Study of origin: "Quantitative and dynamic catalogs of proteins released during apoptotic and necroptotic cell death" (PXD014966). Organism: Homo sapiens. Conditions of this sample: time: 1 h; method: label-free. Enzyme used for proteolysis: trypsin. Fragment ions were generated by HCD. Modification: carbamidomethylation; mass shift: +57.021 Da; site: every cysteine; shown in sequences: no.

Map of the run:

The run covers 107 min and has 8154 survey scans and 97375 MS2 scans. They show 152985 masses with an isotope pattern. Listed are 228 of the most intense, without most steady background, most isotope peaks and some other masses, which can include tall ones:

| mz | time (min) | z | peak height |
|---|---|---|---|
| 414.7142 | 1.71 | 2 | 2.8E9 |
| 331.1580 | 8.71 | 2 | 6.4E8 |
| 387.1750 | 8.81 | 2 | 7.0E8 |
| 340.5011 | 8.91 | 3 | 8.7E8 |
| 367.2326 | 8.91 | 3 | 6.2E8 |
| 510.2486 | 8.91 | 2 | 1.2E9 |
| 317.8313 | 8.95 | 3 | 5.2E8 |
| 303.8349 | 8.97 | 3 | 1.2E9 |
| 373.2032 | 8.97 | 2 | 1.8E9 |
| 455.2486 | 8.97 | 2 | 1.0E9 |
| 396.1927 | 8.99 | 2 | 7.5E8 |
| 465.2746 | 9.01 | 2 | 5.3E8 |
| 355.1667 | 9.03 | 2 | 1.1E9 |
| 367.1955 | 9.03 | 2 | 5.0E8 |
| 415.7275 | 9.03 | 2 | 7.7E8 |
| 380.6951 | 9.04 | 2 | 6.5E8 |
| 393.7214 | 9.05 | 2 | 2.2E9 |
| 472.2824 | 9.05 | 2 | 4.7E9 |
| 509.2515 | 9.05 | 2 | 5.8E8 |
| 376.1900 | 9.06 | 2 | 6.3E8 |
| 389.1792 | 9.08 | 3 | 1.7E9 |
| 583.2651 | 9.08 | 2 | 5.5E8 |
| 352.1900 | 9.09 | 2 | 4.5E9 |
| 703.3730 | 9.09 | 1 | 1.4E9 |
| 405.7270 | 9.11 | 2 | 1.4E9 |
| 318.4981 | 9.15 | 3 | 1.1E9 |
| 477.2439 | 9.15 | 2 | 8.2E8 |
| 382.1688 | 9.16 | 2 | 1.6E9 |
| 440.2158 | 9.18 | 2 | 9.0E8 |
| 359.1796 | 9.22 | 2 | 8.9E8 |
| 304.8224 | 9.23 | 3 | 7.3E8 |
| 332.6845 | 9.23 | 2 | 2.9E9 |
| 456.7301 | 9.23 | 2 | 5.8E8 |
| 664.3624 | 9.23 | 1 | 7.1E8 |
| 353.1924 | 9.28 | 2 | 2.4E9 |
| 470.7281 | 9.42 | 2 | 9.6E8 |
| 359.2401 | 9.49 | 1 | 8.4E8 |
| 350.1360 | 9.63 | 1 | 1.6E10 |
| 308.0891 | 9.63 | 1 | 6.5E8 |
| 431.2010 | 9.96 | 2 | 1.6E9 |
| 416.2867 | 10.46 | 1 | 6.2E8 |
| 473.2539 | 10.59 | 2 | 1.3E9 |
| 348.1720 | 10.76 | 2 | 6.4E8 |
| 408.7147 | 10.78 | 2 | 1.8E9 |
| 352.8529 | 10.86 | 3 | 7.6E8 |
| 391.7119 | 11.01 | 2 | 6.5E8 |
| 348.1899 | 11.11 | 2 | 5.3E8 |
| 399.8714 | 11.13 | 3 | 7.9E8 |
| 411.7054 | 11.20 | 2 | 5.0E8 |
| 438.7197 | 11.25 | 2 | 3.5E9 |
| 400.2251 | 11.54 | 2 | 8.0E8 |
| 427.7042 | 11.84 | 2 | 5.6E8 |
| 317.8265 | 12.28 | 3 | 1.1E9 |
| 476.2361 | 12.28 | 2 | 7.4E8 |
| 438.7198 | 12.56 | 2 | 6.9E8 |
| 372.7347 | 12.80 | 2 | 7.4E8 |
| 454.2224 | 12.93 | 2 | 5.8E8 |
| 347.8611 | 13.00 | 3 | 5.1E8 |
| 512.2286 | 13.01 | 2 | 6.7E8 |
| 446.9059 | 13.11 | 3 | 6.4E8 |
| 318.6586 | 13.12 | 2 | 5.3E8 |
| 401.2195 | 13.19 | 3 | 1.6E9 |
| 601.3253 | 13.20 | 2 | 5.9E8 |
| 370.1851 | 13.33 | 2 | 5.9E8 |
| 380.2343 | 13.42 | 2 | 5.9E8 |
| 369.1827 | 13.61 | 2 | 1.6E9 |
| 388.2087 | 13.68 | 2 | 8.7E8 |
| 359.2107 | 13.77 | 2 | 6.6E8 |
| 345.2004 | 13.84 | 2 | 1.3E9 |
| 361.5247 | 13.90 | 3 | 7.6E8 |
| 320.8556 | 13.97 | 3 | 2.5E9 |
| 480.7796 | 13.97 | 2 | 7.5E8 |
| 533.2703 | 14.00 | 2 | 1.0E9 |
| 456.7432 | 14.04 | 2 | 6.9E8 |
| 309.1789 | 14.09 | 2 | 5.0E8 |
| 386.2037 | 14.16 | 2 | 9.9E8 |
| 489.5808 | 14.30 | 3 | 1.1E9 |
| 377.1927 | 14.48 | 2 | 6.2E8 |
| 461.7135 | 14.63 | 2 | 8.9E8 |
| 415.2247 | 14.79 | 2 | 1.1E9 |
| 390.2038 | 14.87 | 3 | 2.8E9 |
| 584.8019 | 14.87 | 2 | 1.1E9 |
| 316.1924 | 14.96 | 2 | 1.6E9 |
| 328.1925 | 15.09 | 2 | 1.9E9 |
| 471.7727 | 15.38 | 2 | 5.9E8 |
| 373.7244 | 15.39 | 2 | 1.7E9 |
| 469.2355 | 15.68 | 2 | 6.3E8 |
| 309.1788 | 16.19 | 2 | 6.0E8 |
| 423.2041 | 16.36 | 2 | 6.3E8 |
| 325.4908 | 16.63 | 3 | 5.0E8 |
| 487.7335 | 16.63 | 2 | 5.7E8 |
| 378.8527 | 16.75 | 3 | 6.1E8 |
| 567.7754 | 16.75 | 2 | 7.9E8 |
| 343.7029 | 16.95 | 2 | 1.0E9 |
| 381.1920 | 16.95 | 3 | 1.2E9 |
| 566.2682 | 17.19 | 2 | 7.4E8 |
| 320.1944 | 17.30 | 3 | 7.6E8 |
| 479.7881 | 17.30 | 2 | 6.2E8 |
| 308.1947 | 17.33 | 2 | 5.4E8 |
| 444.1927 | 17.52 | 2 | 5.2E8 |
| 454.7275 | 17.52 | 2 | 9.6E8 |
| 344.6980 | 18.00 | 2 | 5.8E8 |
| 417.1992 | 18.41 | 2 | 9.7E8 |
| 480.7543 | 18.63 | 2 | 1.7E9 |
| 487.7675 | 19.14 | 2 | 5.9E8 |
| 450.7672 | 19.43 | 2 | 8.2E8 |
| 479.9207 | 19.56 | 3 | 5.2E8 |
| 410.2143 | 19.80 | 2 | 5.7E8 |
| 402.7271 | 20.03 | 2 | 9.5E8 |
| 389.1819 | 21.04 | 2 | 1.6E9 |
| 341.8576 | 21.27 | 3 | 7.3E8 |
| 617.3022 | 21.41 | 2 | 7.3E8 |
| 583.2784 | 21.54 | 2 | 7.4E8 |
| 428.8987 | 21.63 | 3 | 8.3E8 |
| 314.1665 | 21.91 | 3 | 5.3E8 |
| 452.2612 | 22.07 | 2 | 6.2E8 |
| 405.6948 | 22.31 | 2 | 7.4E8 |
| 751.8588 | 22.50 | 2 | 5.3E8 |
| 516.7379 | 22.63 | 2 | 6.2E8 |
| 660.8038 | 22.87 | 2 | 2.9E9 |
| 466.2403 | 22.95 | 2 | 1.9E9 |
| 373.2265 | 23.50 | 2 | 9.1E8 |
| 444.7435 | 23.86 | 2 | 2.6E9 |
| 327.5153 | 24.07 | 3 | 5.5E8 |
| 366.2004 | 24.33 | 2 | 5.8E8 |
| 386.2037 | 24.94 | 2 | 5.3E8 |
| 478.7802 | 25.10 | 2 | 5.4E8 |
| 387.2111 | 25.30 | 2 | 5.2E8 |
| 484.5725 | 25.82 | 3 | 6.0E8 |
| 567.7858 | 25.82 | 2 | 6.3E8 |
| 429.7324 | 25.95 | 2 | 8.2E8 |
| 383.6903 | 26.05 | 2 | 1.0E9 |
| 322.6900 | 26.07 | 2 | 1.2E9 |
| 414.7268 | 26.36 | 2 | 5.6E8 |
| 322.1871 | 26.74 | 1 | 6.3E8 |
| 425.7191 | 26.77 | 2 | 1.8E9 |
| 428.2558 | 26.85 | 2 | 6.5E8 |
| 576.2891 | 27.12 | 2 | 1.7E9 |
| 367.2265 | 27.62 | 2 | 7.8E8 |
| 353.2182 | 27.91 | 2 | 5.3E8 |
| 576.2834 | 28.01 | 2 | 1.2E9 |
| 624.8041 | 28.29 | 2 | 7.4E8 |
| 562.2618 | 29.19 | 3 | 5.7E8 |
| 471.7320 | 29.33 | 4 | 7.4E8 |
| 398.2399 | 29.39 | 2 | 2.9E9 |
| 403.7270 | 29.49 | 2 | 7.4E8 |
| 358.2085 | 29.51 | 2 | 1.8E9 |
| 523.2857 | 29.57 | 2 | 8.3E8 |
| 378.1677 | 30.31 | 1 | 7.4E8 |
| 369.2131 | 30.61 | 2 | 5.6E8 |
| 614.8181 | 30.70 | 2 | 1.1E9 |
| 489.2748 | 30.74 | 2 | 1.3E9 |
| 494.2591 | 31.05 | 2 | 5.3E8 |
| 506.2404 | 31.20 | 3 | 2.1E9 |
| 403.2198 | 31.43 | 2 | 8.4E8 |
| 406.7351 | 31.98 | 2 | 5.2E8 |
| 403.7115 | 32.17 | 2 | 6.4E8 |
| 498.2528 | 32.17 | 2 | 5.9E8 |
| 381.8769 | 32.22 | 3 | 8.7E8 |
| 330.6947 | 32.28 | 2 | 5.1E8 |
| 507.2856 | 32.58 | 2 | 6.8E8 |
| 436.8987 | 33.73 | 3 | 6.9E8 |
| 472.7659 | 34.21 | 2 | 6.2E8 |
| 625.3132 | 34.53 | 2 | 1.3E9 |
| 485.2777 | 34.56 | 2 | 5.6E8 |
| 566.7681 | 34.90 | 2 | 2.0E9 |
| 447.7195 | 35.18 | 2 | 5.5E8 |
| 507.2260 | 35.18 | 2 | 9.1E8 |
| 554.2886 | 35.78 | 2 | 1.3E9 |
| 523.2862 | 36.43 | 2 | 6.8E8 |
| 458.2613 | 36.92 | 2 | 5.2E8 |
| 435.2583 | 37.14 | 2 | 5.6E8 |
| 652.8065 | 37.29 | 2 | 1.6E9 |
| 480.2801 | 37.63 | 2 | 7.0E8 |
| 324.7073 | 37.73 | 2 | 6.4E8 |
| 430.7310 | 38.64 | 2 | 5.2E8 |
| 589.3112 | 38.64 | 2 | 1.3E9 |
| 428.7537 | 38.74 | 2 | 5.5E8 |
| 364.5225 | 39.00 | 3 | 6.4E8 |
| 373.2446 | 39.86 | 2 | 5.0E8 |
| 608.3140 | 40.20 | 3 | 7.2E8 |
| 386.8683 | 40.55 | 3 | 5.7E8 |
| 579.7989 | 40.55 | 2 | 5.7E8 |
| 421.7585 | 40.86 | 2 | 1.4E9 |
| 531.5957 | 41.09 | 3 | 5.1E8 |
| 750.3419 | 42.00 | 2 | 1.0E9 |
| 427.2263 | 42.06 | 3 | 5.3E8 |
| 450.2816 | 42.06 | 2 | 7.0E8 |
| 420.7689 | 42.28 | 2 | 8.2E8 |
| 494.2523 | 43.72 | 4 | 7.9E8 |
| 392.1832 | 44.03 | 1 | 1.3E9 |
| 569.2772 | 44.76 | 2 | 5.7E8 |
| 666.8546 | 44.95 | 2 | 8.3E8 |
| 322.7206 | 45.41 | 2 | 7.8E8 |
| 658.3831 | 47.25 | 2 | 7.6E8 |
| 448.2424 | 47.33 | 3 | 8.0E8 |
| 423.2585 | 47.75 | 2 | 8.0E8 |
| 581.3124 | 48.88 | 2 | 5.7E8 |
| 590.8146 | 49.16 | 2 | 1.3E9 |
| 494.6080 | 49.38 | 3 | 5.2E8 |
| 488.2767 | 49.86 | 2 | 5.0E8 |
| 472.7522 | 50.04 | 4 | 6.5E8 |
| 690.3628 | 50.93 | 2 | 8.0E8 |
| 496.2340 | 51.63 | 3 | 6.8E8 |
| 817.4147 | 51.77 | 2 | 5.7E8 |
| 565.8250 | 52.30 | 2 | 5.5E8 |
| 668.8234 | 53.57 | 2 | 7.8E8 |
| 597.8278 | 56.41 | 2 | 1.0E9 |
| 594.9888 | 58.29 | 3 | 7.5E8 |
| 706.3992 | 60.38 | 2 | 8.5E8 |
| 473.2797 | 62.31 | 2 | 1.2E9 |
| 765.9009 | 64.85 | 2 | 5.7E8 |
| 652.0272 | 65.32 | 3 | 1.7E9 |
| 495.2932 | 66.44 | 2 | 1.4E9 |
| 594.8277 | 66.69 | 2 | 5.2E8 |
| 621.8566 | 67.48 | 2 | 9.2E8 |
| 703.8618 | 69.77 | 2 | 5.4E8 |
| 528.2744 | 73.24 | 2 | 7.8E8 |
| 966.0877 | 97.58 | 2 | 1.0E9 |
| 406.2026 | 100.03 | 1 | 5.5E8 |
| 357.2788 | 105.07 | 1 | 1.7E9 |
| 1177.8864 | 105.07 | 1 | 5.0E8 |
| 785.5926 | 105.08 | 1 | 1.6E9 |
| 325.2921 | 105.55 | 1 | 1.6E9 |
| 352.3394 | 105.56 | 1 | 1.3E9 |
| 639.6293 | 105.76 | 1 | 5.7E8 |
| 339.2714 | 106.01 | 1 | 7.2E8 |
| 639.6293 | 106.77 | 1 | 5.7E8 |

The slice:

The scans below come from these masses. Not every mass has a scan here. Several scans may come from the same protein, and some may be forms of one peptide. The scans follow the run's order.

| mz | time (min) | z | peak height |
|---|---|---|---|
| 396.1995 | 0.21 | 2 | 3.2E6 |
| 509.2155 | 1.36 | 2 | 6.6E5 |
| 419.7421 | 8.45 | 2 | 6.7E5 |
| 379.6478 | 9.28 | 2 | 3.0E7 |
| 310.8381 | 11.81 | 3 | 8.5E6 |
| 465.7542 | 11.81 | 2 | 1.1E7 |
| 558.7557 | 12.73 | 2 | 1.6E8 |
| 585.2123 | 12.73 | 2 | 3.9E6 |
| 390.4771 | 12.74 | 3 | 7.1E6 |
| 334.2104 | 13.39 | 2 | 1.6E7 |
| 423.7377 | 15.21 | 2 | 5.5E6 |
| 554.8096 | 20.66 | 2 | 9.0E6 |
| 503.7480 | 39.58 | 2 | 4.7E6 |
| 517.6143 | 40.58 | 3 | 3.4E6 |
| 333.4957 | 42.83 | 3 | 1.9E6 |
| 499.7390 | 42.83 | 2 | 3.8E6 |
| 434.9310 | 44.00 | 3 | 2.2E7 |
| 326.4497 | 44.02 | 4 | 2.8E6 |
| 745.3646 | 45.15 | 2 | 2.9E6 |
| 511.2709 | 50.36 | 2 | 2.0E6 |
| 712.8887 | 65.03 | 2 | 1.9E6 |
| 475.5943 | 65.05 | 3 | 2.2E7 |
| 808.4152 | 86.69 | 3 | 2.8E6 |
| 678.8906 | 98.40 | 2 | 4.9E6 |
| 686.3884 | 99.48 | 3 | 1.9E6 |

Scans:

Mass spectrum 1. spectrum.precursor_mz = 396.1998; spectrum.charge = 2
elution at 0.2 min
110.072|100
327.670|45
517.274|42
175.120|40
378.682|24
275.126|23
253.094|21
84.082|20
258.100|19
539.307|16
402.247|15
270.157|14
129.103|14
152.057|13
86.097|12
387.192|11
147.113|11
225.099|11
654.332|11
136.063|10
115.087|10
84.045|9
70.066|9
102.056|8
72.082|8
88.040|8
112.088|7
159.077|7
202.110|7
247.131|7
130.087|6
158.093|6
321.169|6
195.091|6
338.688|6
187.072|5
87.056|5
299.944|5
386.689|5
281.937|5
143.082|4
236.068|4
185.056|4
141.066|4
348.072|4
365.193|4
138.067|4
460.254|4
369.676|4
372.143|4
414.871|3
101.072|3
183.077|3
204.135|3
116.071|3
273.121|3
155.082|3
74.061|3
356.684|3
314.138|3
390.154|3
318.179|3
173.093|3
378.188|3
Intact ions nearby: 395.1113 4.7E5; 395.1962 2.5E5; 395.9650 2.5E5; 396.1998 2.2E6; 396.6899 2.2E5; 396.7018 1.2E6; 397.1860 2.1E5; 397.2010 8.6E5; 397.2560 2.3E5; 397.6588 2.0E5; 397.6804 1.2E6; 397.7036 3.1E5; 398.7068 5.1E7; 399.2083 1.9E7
Peak labels: 72.082 V immonium, 88.040 D immonium, 110.072 H immonium, 112.088 R-17 immonium, 158.093 y1-17, 175.120 y1, 247.131 a2, 273.121 y2-17, 275.126 b2, 314.138 b3-18, 327.670 y6^2, 365.193 int. HGAV, 387.192 precursor-18^2, 460.254 y4, 517.274 y5, 654.332 y6
Rank 1: HHGAVDR
Conf.: 0.60
Alternative assignments: DHHGAVR [0.30]

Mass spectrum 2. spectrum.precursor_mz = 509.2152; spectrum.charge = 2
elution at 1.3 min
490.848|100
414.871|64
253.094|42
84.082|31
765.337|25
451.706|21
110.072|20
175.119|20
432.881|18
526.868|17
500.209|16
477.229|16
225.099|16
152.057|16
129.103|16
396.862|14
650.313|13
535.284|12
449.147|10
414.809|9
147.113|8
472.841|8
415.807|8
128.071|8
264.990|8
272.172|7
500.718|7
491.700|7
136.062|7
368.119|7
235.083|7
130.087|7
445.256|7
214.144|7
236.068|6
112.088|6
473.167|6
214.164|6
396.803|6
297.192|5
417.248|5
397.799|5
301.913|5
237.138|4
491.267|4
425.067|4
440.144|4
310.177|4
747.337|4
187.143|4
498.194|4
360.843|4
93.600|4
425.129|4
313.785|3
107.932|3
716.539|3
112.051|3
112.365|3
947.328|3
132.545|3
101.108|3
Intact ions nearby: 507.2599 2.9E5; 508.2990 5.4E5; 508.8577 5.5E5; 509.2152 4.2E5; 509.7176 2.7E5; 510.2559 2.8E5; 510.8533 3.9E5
Peak labels: 110.072 H immonium, 112.088 R-17 immonium, 175.119 y1, 225.099 a2, 235.083 b2-18, 253.094 b2, 368.119 b3, 451.706 y8^2, 500.209 precursor-18^2, 535.284 y5, 650.313 y6, 747.337 y7-18, 765.337 y7
Rank 1: DHDDTASTR
Conf.: 0.99

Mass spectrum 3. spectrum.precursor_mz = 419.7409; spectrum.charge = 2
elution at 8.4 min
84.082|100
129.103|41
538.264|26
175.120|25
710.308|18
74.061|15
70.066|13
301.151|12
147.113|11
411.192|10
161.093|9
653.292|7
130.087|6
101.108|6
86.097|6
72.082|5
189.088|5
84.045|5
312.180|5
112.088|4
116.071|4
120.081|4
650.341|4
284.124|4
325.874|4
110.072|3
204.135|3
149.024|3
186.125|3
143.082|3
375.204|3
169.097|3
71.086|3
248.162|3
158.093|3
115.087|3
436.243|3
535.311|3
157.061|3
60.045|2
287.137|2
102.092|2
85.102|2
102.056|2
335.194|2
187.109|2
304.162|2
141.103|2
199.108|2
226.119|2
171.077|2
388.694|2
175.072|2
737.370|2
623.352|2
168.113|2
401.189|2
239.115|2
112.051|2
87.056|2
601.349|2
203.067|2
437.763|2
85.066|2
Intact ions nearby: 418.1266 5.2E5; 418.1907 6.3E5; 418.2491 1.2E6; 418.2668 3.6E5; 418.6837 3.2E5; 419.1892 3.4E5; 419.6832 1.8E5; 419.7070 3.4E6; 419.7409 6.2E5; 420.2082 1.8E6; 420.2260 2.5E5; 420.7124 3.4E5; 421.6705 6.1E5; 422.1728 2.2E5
Peak labels: -
Rank 1: not identified

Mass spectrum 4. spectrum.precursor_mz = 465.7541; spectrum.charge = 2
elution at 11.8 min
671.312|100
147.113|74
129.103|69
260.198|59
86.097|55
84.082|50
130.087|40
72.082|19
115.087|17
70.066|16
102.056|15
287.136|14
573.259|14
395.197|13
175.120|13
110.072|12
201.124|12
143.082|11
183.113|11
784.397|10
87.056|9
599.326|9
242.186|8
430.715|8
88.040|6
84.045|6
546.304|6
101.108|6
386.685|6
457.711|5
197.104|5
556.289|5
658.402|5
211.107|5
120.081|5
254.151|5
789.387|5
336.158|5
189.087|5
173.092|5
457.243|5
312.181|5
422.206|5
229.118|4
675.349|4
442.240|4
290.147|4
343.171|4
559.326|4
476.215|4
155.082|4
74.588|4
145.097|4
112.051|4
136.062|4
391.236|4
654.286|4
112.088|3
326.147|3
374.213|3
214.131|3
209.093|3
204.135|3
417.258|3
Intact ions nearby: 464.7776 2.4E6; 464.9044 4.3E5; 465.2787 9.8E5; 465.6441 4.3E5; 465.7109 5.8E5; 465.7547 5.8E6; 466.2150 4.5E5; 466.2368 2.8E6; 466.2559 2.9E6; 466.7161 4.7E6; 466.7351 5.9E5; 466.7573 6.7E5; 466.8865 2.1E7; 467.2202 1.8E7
Peak labels: 72.082 V immonium, 84.045 E-18 immonium, 84.082 K-17 immonium, 86.097 L/I immonium, 87.056 N immonium, 88.040 D immonium, 101.108 K immonium, 102.056 E immonium, 112.088 R-17 immonium, 129.103 y1-18, 130.087 y1-17, 147.113 y1, 197.104 b2-17, 201.124 int. EV-28, 211.107 int. EV-18, 214.131 b2, 229.118 int. EV, 242.186 y2-18, 260.198 y2, 326.147 b3-17, 336.158 b6^2, 343.171 b3, 442.240 b4, 457.243 precursor-17^2, 556.289 b5, 654.286 b6-17, 671.312 b6, 784.397 b7
Rank 1: GREVNDLK
Conf.: 0.99

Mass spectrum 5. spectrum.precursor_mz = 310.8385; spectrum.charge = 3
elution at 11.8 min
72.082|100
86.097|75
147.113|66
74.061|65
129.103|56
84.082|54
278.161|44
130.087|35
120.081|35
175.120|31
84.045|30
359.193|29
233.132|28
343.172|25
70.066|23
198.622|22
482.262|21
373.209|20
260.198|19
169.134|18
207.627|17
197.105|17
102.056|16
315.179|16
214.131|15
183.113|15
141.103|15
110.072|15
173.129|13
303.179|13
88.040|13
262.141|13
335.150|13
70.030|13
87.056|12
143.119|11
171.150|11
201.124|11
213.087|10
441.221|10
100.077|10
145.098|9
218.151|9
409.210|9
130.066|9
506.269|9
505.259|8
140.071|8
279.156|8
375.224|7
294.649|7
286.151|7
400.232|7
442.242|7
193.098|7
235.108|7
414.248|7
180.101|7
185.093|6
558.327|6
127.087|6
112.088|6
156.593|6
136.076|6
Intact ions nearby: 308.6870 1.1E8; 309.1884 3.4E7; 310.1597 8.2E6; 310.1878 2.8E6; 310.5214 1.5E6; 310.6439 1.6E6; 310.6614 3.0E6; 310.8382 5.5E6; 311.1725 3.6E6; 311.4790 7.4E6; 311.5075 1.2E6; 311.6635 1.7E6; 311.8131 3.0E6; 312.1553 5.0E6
Same neutral mass as scan 4, at another charge and at about the same time. The peaks in common include scan 4's b2, b3, b4, y1 and y2.
Peak labels: 72.082 V immonium, 74.061 y1^2, 84.045 E-18 immonium, 84.082 K-17 immonium, 86.097 L/I immonium, 87.056 N immonium, 88.040 D immonium, 102.056 E immonium, 112.088 R-17 immonium, 129.103 y1-18, 130.087 y1-17, 147.113 y1, 197.105 b2-17, 214.131 b2, 260.198 y2, 315.179 a3, 343.172 b3, 359.193 y6^2, 375.224 y3, 414.248 a4, 442.242 b4
Rank 1: GREVNDLK
Conf.: 0.99

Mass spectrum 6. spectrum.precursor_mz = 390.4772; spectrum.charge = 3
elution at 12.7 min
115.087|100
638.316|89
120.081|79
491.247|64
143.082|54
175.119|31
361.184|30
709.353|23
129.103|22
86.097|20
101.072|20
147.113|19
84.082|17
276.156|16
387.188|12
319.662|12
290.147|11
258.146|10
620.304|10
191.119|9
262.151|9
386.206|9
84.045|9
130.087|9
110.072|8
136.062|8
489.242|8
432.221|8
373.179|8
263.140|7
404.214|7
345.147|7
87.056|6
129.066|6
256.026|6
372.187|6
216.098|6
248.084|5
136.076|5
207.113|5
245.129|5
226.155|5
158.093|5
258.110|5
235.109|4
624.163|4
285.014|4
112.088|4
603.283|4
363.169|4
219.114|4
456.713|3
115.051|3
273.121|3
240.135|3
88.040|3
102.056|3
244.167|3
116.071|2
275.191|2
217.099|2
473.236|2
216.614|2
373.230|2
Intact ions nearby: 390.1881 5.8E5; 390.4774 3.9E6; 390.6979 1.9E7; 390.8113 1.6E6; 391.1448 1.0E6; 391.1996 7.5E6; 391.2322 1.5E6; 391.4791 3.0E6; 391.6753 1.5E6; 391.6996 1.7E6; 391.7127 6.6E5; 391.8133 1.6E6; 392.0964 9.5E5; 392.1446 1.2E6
Peak labels: 86.097 L/I immonium, 87.056 a2, 88.040 D immonium, 112.088 R-17 immonium, 115.051 b2, 158.093 y1-17, 175.119 y1, 216.614 y4^2, 273.121 y2-17, 290.147 y2, 361.184 y3, 432.221 y4, 489.242 y5, 603.283 y7, 624.163 b7
Rank 1: GGNIGDGGGAADR with an iron(III) ion in place of three protons (+52.911 Da) (unlocalised)
Conf.: 0.90

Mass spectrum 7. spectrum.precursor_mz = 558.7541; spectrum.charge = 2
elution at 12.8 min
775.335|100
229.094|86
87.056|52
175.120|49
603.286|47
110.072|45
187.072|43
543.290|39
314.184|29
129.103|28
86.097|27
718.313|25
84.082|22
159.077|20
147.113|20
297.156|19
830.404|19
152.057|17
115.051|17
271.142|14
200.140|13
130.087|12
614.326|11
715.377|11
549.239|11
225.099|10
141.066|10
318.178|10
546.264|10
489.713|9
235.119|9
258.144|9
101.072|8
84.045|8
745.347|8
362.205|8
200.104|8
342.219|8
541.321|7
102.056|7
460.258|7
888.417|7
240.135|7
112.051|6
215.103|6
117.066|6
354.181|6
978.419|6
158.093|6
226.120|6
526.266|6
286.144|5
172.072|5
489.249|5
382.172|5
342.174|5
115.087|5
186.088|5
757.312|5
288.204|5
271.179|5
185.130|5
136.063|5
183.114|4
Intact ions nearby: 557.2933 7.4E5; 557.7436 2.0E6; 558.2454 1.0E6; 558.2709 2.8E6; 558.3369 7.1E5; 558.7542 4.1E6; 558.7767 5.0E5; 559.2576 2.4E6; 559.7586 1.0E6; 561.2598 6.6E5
Relative to scan 6, this peptide measures about 52.92 Da lighter. Shared peaks include that scan's b2, y1 and y7.
Peak labels: 86.097 L/I immonium, 87.056 a2, 115.051 b2, 158.093 y1-17, 159.077 int. AD-28, 172.072 int. GN, 175.120 y1, 186.088 int. GGA, 187.072 int. AD, 200.104 int. GAA, 229.094 b3, 314.184 a4, 342.174 b4, 382.172 b5-17, 546.264 y6, 603.286 y7, 718.313 y8, 775.335 y9, 888.417 y10
Rank 1: GGNIGDGGGAADR
Conf.: 0.99

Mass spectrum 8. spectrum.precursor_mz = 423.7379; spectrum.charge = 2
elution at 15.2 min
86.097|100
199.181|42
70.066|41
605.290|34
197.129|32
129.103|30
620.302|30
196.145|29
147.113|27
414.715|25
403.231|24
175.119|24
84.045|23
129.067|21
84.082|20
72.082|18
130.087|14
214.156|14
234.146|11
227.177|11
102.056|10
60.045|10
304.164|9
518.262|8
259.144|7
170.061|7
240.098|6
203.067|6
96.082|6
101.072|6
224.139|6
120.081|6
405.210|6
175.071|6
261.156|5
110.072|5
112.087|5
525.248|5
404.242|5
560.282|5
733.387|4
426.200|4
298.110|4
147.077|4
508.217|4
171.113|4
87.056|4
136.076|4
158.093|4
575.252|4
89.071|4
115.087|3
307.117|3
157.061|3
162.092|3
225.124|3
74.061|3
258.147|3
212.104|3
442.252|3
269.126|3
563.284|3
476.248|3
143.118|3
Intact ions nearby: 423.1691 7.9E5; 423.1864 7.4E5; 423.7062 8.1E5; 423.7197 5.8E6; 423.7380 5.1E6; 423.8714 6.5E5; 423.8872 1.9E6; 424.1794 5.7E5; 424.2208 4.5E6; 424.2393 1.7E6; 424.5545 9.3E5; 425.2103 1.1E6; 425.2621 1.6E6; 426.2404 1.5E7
Peak labels: 60.045 S immonium, 84.082 K-17 immonium, 86.097 L/I immonium, 87.056 N immonium, 129.103 y1-18, 130.087 y1-17, 147.113 y1, 199.181 a2, 227.177 b2, 258.147 int. LGS, 261.156 y2, 405.210 y4, 476.248 y5, 563.284 y6, 620.302 y7, 733.387 y8
Rank 1: LLGSAGSNK
Conf.: 0.99

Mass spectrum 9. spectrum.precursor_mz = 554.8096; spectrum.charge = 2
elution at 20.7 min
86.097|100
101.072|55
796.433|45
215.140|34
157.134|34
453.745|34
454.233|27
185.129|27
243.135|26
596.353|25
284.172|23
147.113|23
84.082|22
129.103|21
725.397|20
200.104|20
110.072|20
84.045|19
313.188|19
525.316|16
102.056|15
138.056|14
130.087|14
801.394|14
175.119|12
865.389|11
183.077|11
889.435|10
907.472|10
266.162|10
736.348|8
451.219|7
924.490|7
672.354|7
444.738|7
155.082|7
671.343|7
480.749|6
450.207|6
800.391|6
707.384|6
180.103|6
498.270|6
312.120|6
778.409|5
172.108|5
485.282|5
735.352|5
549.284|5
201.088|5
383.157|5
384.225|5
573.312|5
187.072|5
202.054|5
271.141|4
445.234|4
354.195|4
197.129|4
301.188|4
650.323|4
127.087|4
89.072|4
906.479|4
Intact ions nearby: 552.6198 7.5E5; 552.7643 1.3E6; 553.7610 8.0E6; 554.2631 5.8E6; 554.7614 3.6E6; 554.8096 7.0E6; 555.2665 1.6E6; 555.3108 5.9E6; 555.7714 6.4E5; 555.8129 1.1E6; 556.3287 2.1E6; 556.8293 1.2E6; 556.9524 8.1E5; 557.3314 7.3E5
Peak labels: 84.045 E-18 immonium, 84.082 K-17 immonium, 86.097 L/I immonium, 101.072 Q immonium, 102.056 E immonium, 110.072 H immonium, 129.103 y1-18, 130.087 y1-17, 147.113 y1, 157.134 a2, 172.108 int. AQ-28, 183.077 int. AE-18, 185.129 b2, 200.104 int. AQ, 201.088 int. AE, 266.162 y2-18, 271.141 int. AQA, 284.172 y2, 313.188 b3, 354.195 y7-18^2, 384.225 b4, 453.745 y9-18^2, 454.233 y9-17^2, 498.270 y10^2, 525.316 y5, 596.353 y6, 707.384 y7-18, 725.397 y7, 796.433 y8, 906.479 y9-18, 907.472 y9-17, 924.490 y9
Rank 1: LAQAEAAGLHK
Conf.: 0.99

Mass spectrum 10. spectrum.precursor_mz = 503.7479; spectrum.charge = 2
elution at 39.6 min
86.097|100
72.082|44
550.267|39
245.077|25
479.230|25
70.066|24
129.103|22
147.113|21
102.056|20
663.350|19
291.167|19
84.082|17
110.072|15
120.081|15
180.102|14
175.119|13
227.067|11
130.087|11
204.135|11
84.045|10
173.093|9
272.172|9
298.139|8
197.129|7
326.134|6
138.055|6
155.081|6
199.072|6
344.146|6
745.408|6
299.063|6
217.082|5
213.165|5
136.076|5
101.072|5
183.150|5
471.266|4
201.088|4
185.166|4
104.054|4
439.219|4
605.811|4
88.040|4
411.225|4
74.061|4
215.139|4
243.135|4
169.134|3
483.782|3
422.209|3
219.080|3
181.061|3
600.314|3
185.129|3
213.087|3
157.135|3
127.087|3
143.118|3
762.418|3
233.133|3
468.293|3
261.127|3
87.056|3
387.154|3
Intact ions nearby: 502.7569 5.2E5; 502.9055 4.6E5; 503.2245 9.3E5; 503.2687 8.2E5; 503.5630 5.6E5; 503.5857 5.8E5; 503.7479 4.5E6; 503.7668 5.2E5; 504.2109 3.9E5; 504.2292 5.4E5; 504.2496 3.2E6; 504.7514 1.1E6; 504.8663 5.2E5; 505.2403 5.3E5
Peak labels: 72.082 V immonium, 84.045 E-18 immonium, 84.082 K-17 immonium, 86.097 L/I immonium, 88.040 D immonium, 102.056 a1, 104.054 M immonium, 129.103 y1-18, 130.087 y1-17, 147.113 y1, 157.135 int. LA-28, 185.129 int. LA, 204.135 y2, 217.082 a2, 219.080 int. MS, 227.067 b2-18, 245.077 b2, 291.167 y3, 326.134 b3-18, 344.146 b3, 422.209 y4, 479.230 y5, 550.267 y6, 663.350 y7, 762.418 y8
Rank 1: EDVLAGMSGK
Conf.: 0.99

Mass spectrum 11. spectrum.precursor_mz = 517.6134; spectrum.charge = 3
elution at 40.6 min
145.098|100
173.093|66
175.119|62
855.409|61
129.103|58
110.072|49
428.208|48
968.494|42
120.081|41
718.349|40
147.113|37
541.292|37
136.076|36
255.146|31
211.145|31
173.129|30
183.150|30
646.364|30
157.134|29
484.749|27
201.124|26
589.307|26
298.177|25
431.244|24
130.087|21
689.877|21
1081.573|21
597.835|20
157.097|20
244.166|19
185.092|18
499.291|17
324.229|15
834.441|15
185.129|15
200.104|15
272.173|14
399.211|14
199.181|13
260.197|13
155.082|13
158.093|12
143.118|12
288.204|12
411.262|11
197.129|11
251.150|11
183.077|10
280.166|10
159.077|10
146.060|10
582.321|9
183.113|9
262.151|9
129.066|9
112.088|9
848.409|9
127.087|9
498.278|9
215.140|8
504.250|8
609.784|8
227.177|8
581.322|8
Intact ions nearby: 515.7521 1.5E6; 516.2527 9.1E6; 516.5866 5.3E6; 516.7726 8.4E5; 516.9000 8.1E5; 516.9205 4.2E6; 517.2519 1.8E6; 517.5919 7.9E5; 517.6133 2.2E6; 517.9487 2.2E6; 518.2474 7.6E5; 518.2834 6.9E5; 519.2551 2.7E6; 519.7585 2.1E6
Peak labels: 110.072 H immonium, 112.088 R-17 immonium, 145.098 a2, 155.082 b2-18, 157.097 int. SP-28, 158.093 y1-17, 159.077 int. AS, 173.093 b2, 175.119 y1, 183.150 int. PI-28, 185.092 int. SP, 199.181 int. II-28, 211.145 int. PI, 227.177 int. II, 251.150 int. LH, 262.151 y2, 280.166 int. SPI-18, 298.177 int. SPI, 324.229 int. PII, 411.262 int. SPII, 428.208 y7^2, 431.244 y11^3, 484.749 y8^2, 541.292 y9^2, 589.307 y5, 597.835 y10^2, 646.364 y11^2, 689.877 y12^2, 718.349 y6, 855.409 y7, 968.494 y8, 1081.573 y9
Rank 1: TASPIILHENNVSR
Conf.: 0.99

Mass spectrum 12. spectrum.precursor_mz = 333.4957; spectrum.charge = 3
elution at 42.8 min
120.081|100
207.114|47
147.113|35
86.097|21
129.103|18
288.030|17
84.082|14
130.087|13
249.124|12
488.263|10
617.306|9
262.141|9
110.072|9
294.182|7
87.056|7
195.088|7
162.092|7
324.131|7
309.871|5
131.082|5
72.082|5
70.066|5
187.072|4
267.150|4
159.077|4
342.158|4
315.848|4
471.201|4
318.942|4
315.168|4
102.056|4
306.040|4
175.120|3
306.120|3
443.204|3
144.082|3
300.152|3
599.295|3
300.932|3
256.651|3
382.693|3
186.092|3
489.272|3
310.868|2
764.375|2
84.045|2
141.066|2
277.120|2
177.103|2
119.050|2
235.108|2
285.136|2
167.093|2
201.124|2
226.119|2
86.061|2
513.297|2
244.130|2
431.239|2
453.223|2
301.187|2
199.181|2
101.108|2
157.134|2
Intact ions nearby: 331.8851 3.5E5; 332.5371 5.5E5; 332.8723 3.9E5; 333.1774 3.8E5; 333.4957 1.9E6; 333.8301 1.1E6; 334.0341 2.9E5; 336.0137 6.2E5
Peak labels: 84.045 E-18 immonium, 84.082 K-17 immonium, 101.108 K immonium, 102.056 E immonium, 110.072 H immonium, 120.081 F immonium, 129.103 y1-18, 130.087 y1-17, 147.113 y1, 159.077 int. EG-28, 167.093 int. GH-28, 187.072 int. EG, 195.088 int. GH, 207.114 a2, 235.108 b2, 249.124 int. FE-28, 277.120 int. FE, 285.136 int. HF, 294.182 y2, 300.152 y5-18^2, 306.120 int. EGH-18, 324.131 int. EGH, 342.158 int. GHF, 382.693 y6^2, 431.239 y3, 471.201 int. FEGH, 488.263 y4, 599.295 y5-18, 617.306 y5, 764.375 y6
Rank 1: SFFEGHFK
Conf.: 0.99

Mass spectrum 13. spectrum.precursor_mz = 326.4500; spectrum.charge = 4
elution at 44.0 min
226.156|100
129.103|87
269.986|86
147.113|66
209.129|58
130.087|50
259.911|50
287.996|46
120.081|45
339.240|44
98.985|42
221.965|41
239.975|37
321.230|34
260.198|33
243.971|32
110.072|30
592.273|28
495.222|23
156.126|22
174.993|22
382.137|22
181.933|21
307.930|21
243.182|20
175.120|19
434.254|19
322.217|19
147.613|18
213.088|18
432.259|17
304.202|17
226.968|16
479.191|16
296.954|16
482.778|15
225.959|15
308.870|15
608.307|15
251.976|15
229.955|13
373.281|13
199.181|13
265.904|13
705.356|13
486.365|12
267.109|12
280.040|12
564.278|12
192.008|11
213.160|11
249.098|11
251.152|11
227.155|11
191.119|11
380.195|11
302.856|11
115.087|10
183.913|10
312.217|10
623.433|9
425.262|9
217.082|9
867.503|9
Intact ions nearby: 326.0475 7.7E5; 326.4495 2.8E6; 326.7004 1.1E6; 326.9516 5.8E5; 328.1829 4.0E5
Peak labels: 110.072 H immonium, 129.103 y1-18, 130.087 y1-17, 147.113 y1, 209.129 b2-17, 226.156 b2, 260.198 y2, 312.217 y5^2, 321.230 b3-18, 322.217 b3-17, 339.240 b3, 373.281 y3, 380.195 int. EHL, 382.137 int. DEH, 434.254 y7^2, 479.191 int. PDEH, 482.778 y8^2, 486.365 y4, 495.222 int. DEHL, 592.273 int. PDEHL, 705.356 int. PDEHLI, 867.503 y7
Rank 1: KPIPDEHLILK
Conf.: 0.98

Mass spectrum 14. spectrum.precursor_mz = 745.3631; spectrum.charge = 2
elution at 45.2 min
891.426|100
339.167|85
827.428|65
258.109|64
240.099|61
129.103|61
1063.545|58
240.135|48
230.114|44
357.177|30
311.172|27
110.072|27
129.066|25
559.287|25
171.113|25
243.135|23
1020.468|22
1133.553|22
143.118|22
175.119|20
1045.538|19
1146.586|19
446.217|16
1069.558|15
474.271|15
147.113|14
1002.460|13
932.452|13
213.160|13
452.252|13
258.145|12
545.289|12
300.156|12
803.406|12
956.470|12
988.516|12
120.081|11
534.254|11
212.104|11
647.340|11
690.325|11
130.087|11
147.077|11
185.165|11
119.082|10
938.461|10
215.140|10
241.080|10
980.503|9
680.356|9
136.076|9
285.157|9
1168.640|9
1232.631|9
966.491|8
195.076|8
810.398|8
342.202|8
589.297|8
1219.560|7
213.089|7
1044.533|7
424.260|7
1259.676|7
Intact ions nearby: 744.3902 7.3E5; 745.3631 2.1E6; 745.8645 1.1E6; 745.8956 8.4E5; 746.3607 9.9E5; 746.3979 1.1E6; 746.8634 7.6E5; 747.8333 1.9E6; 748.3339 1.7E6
Peak labels: 129.103 y1-18, 130.087 y1-17, 147.113 y1, 185.165 int. VL-28, 213.160 int. VL, 215.140 int. LE-28, 230.114 a2, 240.099 b2-18, 241.080 b2-17, 243.135 int. LE, 258.109 b2, 285.157 int. LNG, 339.167 b3-18, 342.202 int. VLE, 357.177 b3, 446.217 y8^2, 452.252 b4-18, 534.254 y5, 647.340 y6, 827.428 y8-64, 891.426 y8, 938.461 b8-18, 956.470 b8, 1002.460 y9-18, 1020.468 y9, 1069.558 y10-64, 1133.553 y10, 1232.631 y11
Rank 1: EQVLEPM(+15.99)LNGTDK
Conf.: 0.99
Likely also present: AVEKPPQTEHIEL (2+), giving 171.113 b2, 300.156 b3, 966.491 y8, 980.503 b9, 1063.545 y9

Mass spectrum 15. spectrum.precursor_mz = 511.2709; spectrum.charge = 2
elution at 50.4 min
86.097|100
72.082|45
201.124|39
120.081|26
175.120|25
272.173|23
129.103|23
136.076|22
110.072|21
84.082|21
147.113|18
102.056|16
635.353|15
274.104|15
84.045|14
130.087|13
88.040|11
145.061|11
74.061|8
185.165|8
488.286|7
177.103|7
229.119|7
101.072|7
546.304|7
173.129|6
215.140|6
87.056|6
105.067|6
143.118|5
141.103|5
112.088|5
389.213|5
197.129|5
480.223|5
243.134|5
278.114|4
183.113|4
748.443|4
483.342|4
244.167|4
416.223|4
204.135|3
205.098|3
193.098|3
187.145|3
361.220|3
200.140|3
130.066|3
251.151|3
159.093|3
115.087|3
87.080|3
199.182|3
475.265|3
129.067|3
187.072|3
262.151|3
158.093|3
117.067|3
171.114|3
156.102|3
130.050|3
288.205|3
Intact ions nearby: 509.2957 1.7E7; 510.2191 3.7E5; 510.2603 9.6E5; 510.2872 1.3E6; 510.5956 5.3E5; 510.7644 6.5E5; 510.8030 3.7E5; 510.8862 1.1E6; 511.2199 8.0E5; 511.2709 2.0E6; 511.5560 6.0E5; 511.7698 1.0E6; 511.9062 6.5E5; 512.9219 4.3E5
Peak labels: 72.082 V immonium, 84.045 E-18 immonium, 86.097 L/I immonium, 88.040 D immonium, 102.056 E immonium, 112.088 R-17 immonium, 117.067 a2, 120.081 F immonium, 145.061 b2, 158.093 y1-17, 175.120 y1, 274.104 b3, 389.213 y3, 488.286 y4, 635.353 y5, 748.443 y6
Rank 1: SGEIFVVDR
Conf.: 0.99

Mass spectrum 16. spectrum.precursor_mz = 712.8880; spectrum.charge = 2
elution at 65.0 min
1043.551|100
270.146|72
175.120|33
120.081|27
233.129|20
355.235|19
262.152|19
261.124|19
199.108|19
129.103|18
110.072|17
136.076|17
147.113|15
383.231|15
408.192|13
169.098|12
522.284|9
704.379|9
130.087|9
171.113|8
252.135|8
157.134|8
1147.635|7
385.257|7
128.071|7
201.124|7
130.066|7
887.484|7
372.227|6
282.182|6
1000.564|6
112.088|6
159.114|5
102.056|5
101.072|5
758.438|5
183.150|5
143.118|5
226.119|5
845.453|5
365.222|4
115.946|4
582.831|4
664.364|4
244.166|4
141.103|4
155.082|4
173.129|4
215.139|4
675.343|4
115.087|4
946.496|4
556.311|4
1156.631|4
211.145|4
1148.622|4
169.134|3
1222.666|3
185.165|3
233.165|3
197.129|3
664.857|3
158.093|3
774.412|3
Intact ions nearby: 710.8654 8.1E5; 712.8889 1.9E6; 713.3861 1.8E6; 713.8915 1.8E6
Peak labels: 102.056 E immonium, 112.088 R-17 immonium, 120.081 F immonium, 136.076 Y immonium, 158.093 y1-17, 175.120 y1, 233.129 a2, 261.124 b2, 385.257 y3, 408.192 b3, 582.831 y9^2, 664.364 y10^2, 704.379 precursor-17^2, 758.438 y6-17, 887.484 y7-17, 1000.564 y8-17, 1147.635 y9-17
Rank 1: PYFLEAYRPIR
Conf.: 0.99

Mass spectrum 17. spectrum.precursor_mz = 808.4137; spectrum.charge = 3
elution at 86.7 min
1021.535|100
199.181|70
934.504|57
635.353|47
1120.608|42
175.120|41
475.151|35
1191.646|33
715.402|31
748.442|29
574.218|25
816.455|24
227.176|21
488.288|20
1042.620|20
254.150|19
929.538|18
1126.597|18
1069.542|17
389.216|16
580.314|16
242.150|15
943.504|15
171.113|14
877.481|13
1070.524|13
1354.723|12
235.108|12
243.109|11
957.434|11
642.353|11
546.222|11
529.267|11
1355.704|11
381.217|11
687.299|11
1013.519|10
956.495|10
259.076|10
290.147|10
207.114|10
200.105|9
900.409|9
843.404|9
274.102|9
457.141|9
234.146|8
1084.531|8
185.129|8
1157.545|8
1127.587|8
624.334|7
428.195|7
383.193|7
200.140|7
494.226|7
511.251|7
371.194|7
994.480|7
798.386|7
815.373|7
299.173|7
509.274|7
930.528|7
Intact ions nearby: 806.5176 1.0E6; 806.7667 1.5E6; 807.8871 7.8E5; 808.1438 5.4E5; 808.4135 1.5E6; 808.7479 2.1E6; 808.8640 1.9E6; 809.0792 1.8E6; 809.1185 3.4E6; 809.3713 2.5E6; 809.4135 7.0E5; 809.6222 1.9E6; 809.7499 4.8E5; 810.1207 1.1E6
Against scan 15, the neutral mass is about 1401.69 Da heavier. The peaks in common include that scan's y1, y3, y4, y5 and y6.
Peak labels: 171.113 int. LG, 175.120 y1, 207.114 int. YA-28, 235.108 int. YA, 242.150 int. IQ, 243.109 int. QN, 254.150 b3-18, 290.147 y2, 299.173 int. LGQ, 371.194 int. IQE, 383.193 b4-17, 389.216 y3, 428.195 int. GQNQ, 488.288 y4, 511.251 b5-18, 529.267 b5, 624.334 b6-18, 635.353 y5, 642.353 b6, 748.442 y6, 877.481 y7, 934.504 y8, 1021.535 y9, 1069.542 b10, 1120.608 y10, 1191.646 y11, 1354.723 y12
Rank 1: GTIQELGQNQYAVSGEIFVVDR
Conf.: 0.99

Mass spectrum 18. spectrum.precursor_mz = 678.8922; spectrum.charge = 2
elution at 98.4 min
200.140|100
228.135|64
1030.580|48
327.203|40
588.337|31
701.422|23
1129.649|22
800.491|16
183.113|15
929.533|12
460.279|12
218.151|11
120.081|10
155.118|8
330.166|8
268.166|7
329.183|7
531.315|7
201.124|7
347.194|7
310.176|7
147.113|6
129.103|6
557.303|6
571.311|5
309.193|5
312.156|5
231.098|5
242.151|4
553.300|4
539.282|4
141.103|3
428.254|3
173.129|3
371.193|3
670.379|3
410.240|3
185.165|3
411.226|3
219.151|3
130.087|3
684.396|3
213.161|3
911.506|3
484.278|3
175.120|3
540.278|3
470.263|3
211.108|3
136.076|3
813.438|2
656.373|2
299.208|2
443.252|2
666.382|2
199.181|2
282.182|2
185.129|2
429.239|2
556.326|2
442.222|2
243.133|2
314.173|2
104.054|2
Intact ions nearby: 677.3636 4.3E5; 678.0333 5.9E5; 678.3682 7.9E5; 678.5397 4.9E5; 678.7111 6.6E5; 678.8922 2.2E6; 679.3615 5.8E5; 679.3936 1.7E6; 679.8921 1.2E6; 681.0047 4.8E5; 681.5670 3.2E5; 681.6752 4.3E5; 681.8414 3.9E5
Peak labels: 129.103 y1-18, 130.087 y1-17, 147.113 y1, 185.129 int. AL, 185.165 int. LV-28, 200.140 a2, 201.124 y2-17, 211.108 b2-17, 213.161 int. LV, 218.151 y2, 228.135 b2, 231.098 int. TE, 242.151 int. LGA, 243.133 int. LE, 299.208 a3, 309.193 b3-18, 310.176 b3-17, 314.173 int. ALE, 327.203 b3, 329.183 y3-18, 330.166 y3-17, 347.194 y3, 371.193 int. GALE, 410.240 b4-18, 411.226 b4-17, 428.254 b4, 429.239 int. VTEV, 443.252 y4-17, 460.279 y4, 531.315 y5, 539.282 b5-18, 556.326 y11-18^2, 571.311 y6-17, 588.337 y6, 670.379 precursor-17^2, 684.396 y7-17, 701.422 y7, 800.491 y8, 929.533 y9, 1030.580 y10, 1129.649 y11
Rank 1: NLVTEVLGALEAK
Conf.: 0.99

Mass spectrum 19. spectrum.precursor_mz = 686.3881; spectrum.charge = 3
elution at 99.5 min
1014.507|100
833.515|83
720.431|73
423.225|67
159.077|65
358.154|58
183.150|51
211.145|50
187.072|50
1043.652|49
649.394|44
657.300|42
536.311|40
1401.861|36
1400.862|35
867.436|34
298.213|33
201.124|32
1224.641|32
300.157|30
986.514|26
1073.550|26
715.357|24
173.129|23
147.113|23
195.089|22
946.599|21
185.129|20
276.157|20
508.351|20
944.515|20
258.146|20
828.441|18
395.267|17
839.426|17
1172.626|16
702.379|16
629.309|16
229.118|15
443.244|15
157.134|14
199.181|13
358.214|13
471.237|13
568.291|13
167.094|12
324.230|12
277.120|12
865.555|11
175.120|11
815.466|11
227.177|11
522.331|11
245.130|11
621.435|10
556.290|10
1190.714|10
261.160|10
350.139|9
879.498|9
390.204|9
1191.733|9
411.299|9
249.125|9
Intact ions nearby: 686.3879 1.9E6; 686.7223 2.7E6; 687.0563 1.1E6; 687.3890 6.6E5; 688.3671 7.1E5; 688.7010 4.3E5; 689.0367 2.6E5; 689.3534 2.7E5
Peak labels: 147.113 y1, 157.134 int. AI-28, 159.077 a2, 167.094 int. GH-28, 183.150 int. PL-28, 185.129 int. AI, 187.072 b2, 195.089 int. GH, 199.181 int. LL-28, 211.145 int. PL, 227.177 int. LL, 245.130 int. FP, 249.125 int. FE-28, 258.146 y2-18, 261.160 int. LF, 276.157 y2, 277.120 int. FE, 298.213 int. LLA, 300.157 b3, 324.230 int. PLL, 358.154 int. YGH, 358.214 int. PLF, 390.204 int. IFE, 395.267 int. PLLA, 411.299 int. LLAL, 423.225 y3, 471.237 int. IYGH, 508.351 int. PLLAL, 522.331 y9^2, 536.311 y4, 556.290 b10^2, 621.435 int. PLLALI, 629.309 a6, 649.394 y5, 657.300 b6, 720.431 y6, 833.515 y7, 867.436 b8, 879.498 y15^2, 946.599 y8, 986.514 a9, 1014.507 b9, 1043.652 y9, 1190.714 y10, 1224.641 b11, 1400.862 y12, 1401.861 y12 M+1
Rank 1: DAIYGHPLFPLLALIFEK
Conf.: 0.99

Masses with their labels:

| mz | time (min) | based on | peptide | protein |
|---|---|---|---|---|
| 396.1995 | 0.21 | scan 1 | HHGAVDR (uncertain) | REEP6, if the peptide is right |
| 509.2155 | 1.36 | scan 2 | DHDDTASTR | MEIS1 |
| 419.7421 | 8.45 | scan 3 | unknown | - |
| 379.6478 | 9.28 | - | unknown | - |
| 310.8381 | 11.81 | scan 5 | GREVNDLK | TOP2B |
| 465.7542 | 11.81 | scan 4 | GREVNDLK | TOP2B |
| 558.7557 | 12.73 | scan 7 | GGNIGDGGGAADR | VCP |
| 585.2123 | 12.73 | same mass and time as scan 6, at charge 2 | GGNIGDGGGAADR with an iron(III) ion in place of three protons (+52.911 Da); the site is not settled | VCP |
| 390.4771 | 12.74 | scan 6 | GGNIGDGGGAADR with an iron(III) ion in place of three protons (+52.911 Da) (unlocalised) | VCP |
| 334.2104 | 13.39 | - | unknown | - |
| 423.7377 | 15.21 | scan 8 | LLGSAGSNK | NEMF |
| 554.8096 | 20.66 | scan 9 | LAQAEAAGLHK | TOP2B |
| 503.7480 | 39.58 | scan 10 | EDVLAGMSGK | TOP2B |
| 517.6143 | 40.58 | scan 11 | TASPIILHENNVSR | MED1 |
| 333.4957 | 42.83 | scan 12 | SFFEGHFK | GEMIN4 |
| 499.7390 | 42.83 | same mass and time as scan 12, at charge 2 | SFFEGHFK | GEMIN4 |
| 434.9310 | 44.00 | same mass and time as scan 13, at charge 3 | KPIPDEHLILK | SEC31A |
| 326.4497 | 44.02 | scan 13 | KPIPDEHLILK | SEC31A |
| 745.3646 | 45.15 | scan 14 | EQVLEPM(+15.99)LNGTDK | TOP2B |
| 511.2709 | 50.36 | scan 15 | SGEIFVVDR | TOP2B |
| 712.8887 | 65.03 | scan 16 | PYFLEAYRPIR | VCP |
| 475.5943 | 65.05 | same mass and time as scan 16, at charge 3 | PYFLEAYRPIR | VCP |
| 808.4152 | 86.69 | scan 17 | GTIQELGQNQYAVSGEIFVVDR | TOP2B |
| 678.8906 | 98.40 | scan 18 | NLVTEVLGALEAK | REEP6 |
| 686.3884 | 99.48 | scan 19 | DAIYGHPLFPLLALIFEK | MEIS1 |

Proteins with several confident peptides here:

- Scans 2 and 19: 2 peptides of Homeobox protein Meis1 (MEIS1, O00470). These scans cover residues 76-93 and 216-224 of its 390 residues.
- Scans 4, 5, 9, 10, 14, 15 and 17: 6 peptides of DNA topoisomerase 2-beta (TOP2B, Q02880). These scans cover residues 918-939, 958-970, 998-1008, 1170-1177 and 1205-1214 of its 1626 residues.
- Scans 6, 7 and 16: 2 peptides of Transitional endoplasmic reticulum ATPase (VCP, P55072). These scans cover residues 137-147 and 587-599 of its 806 residues.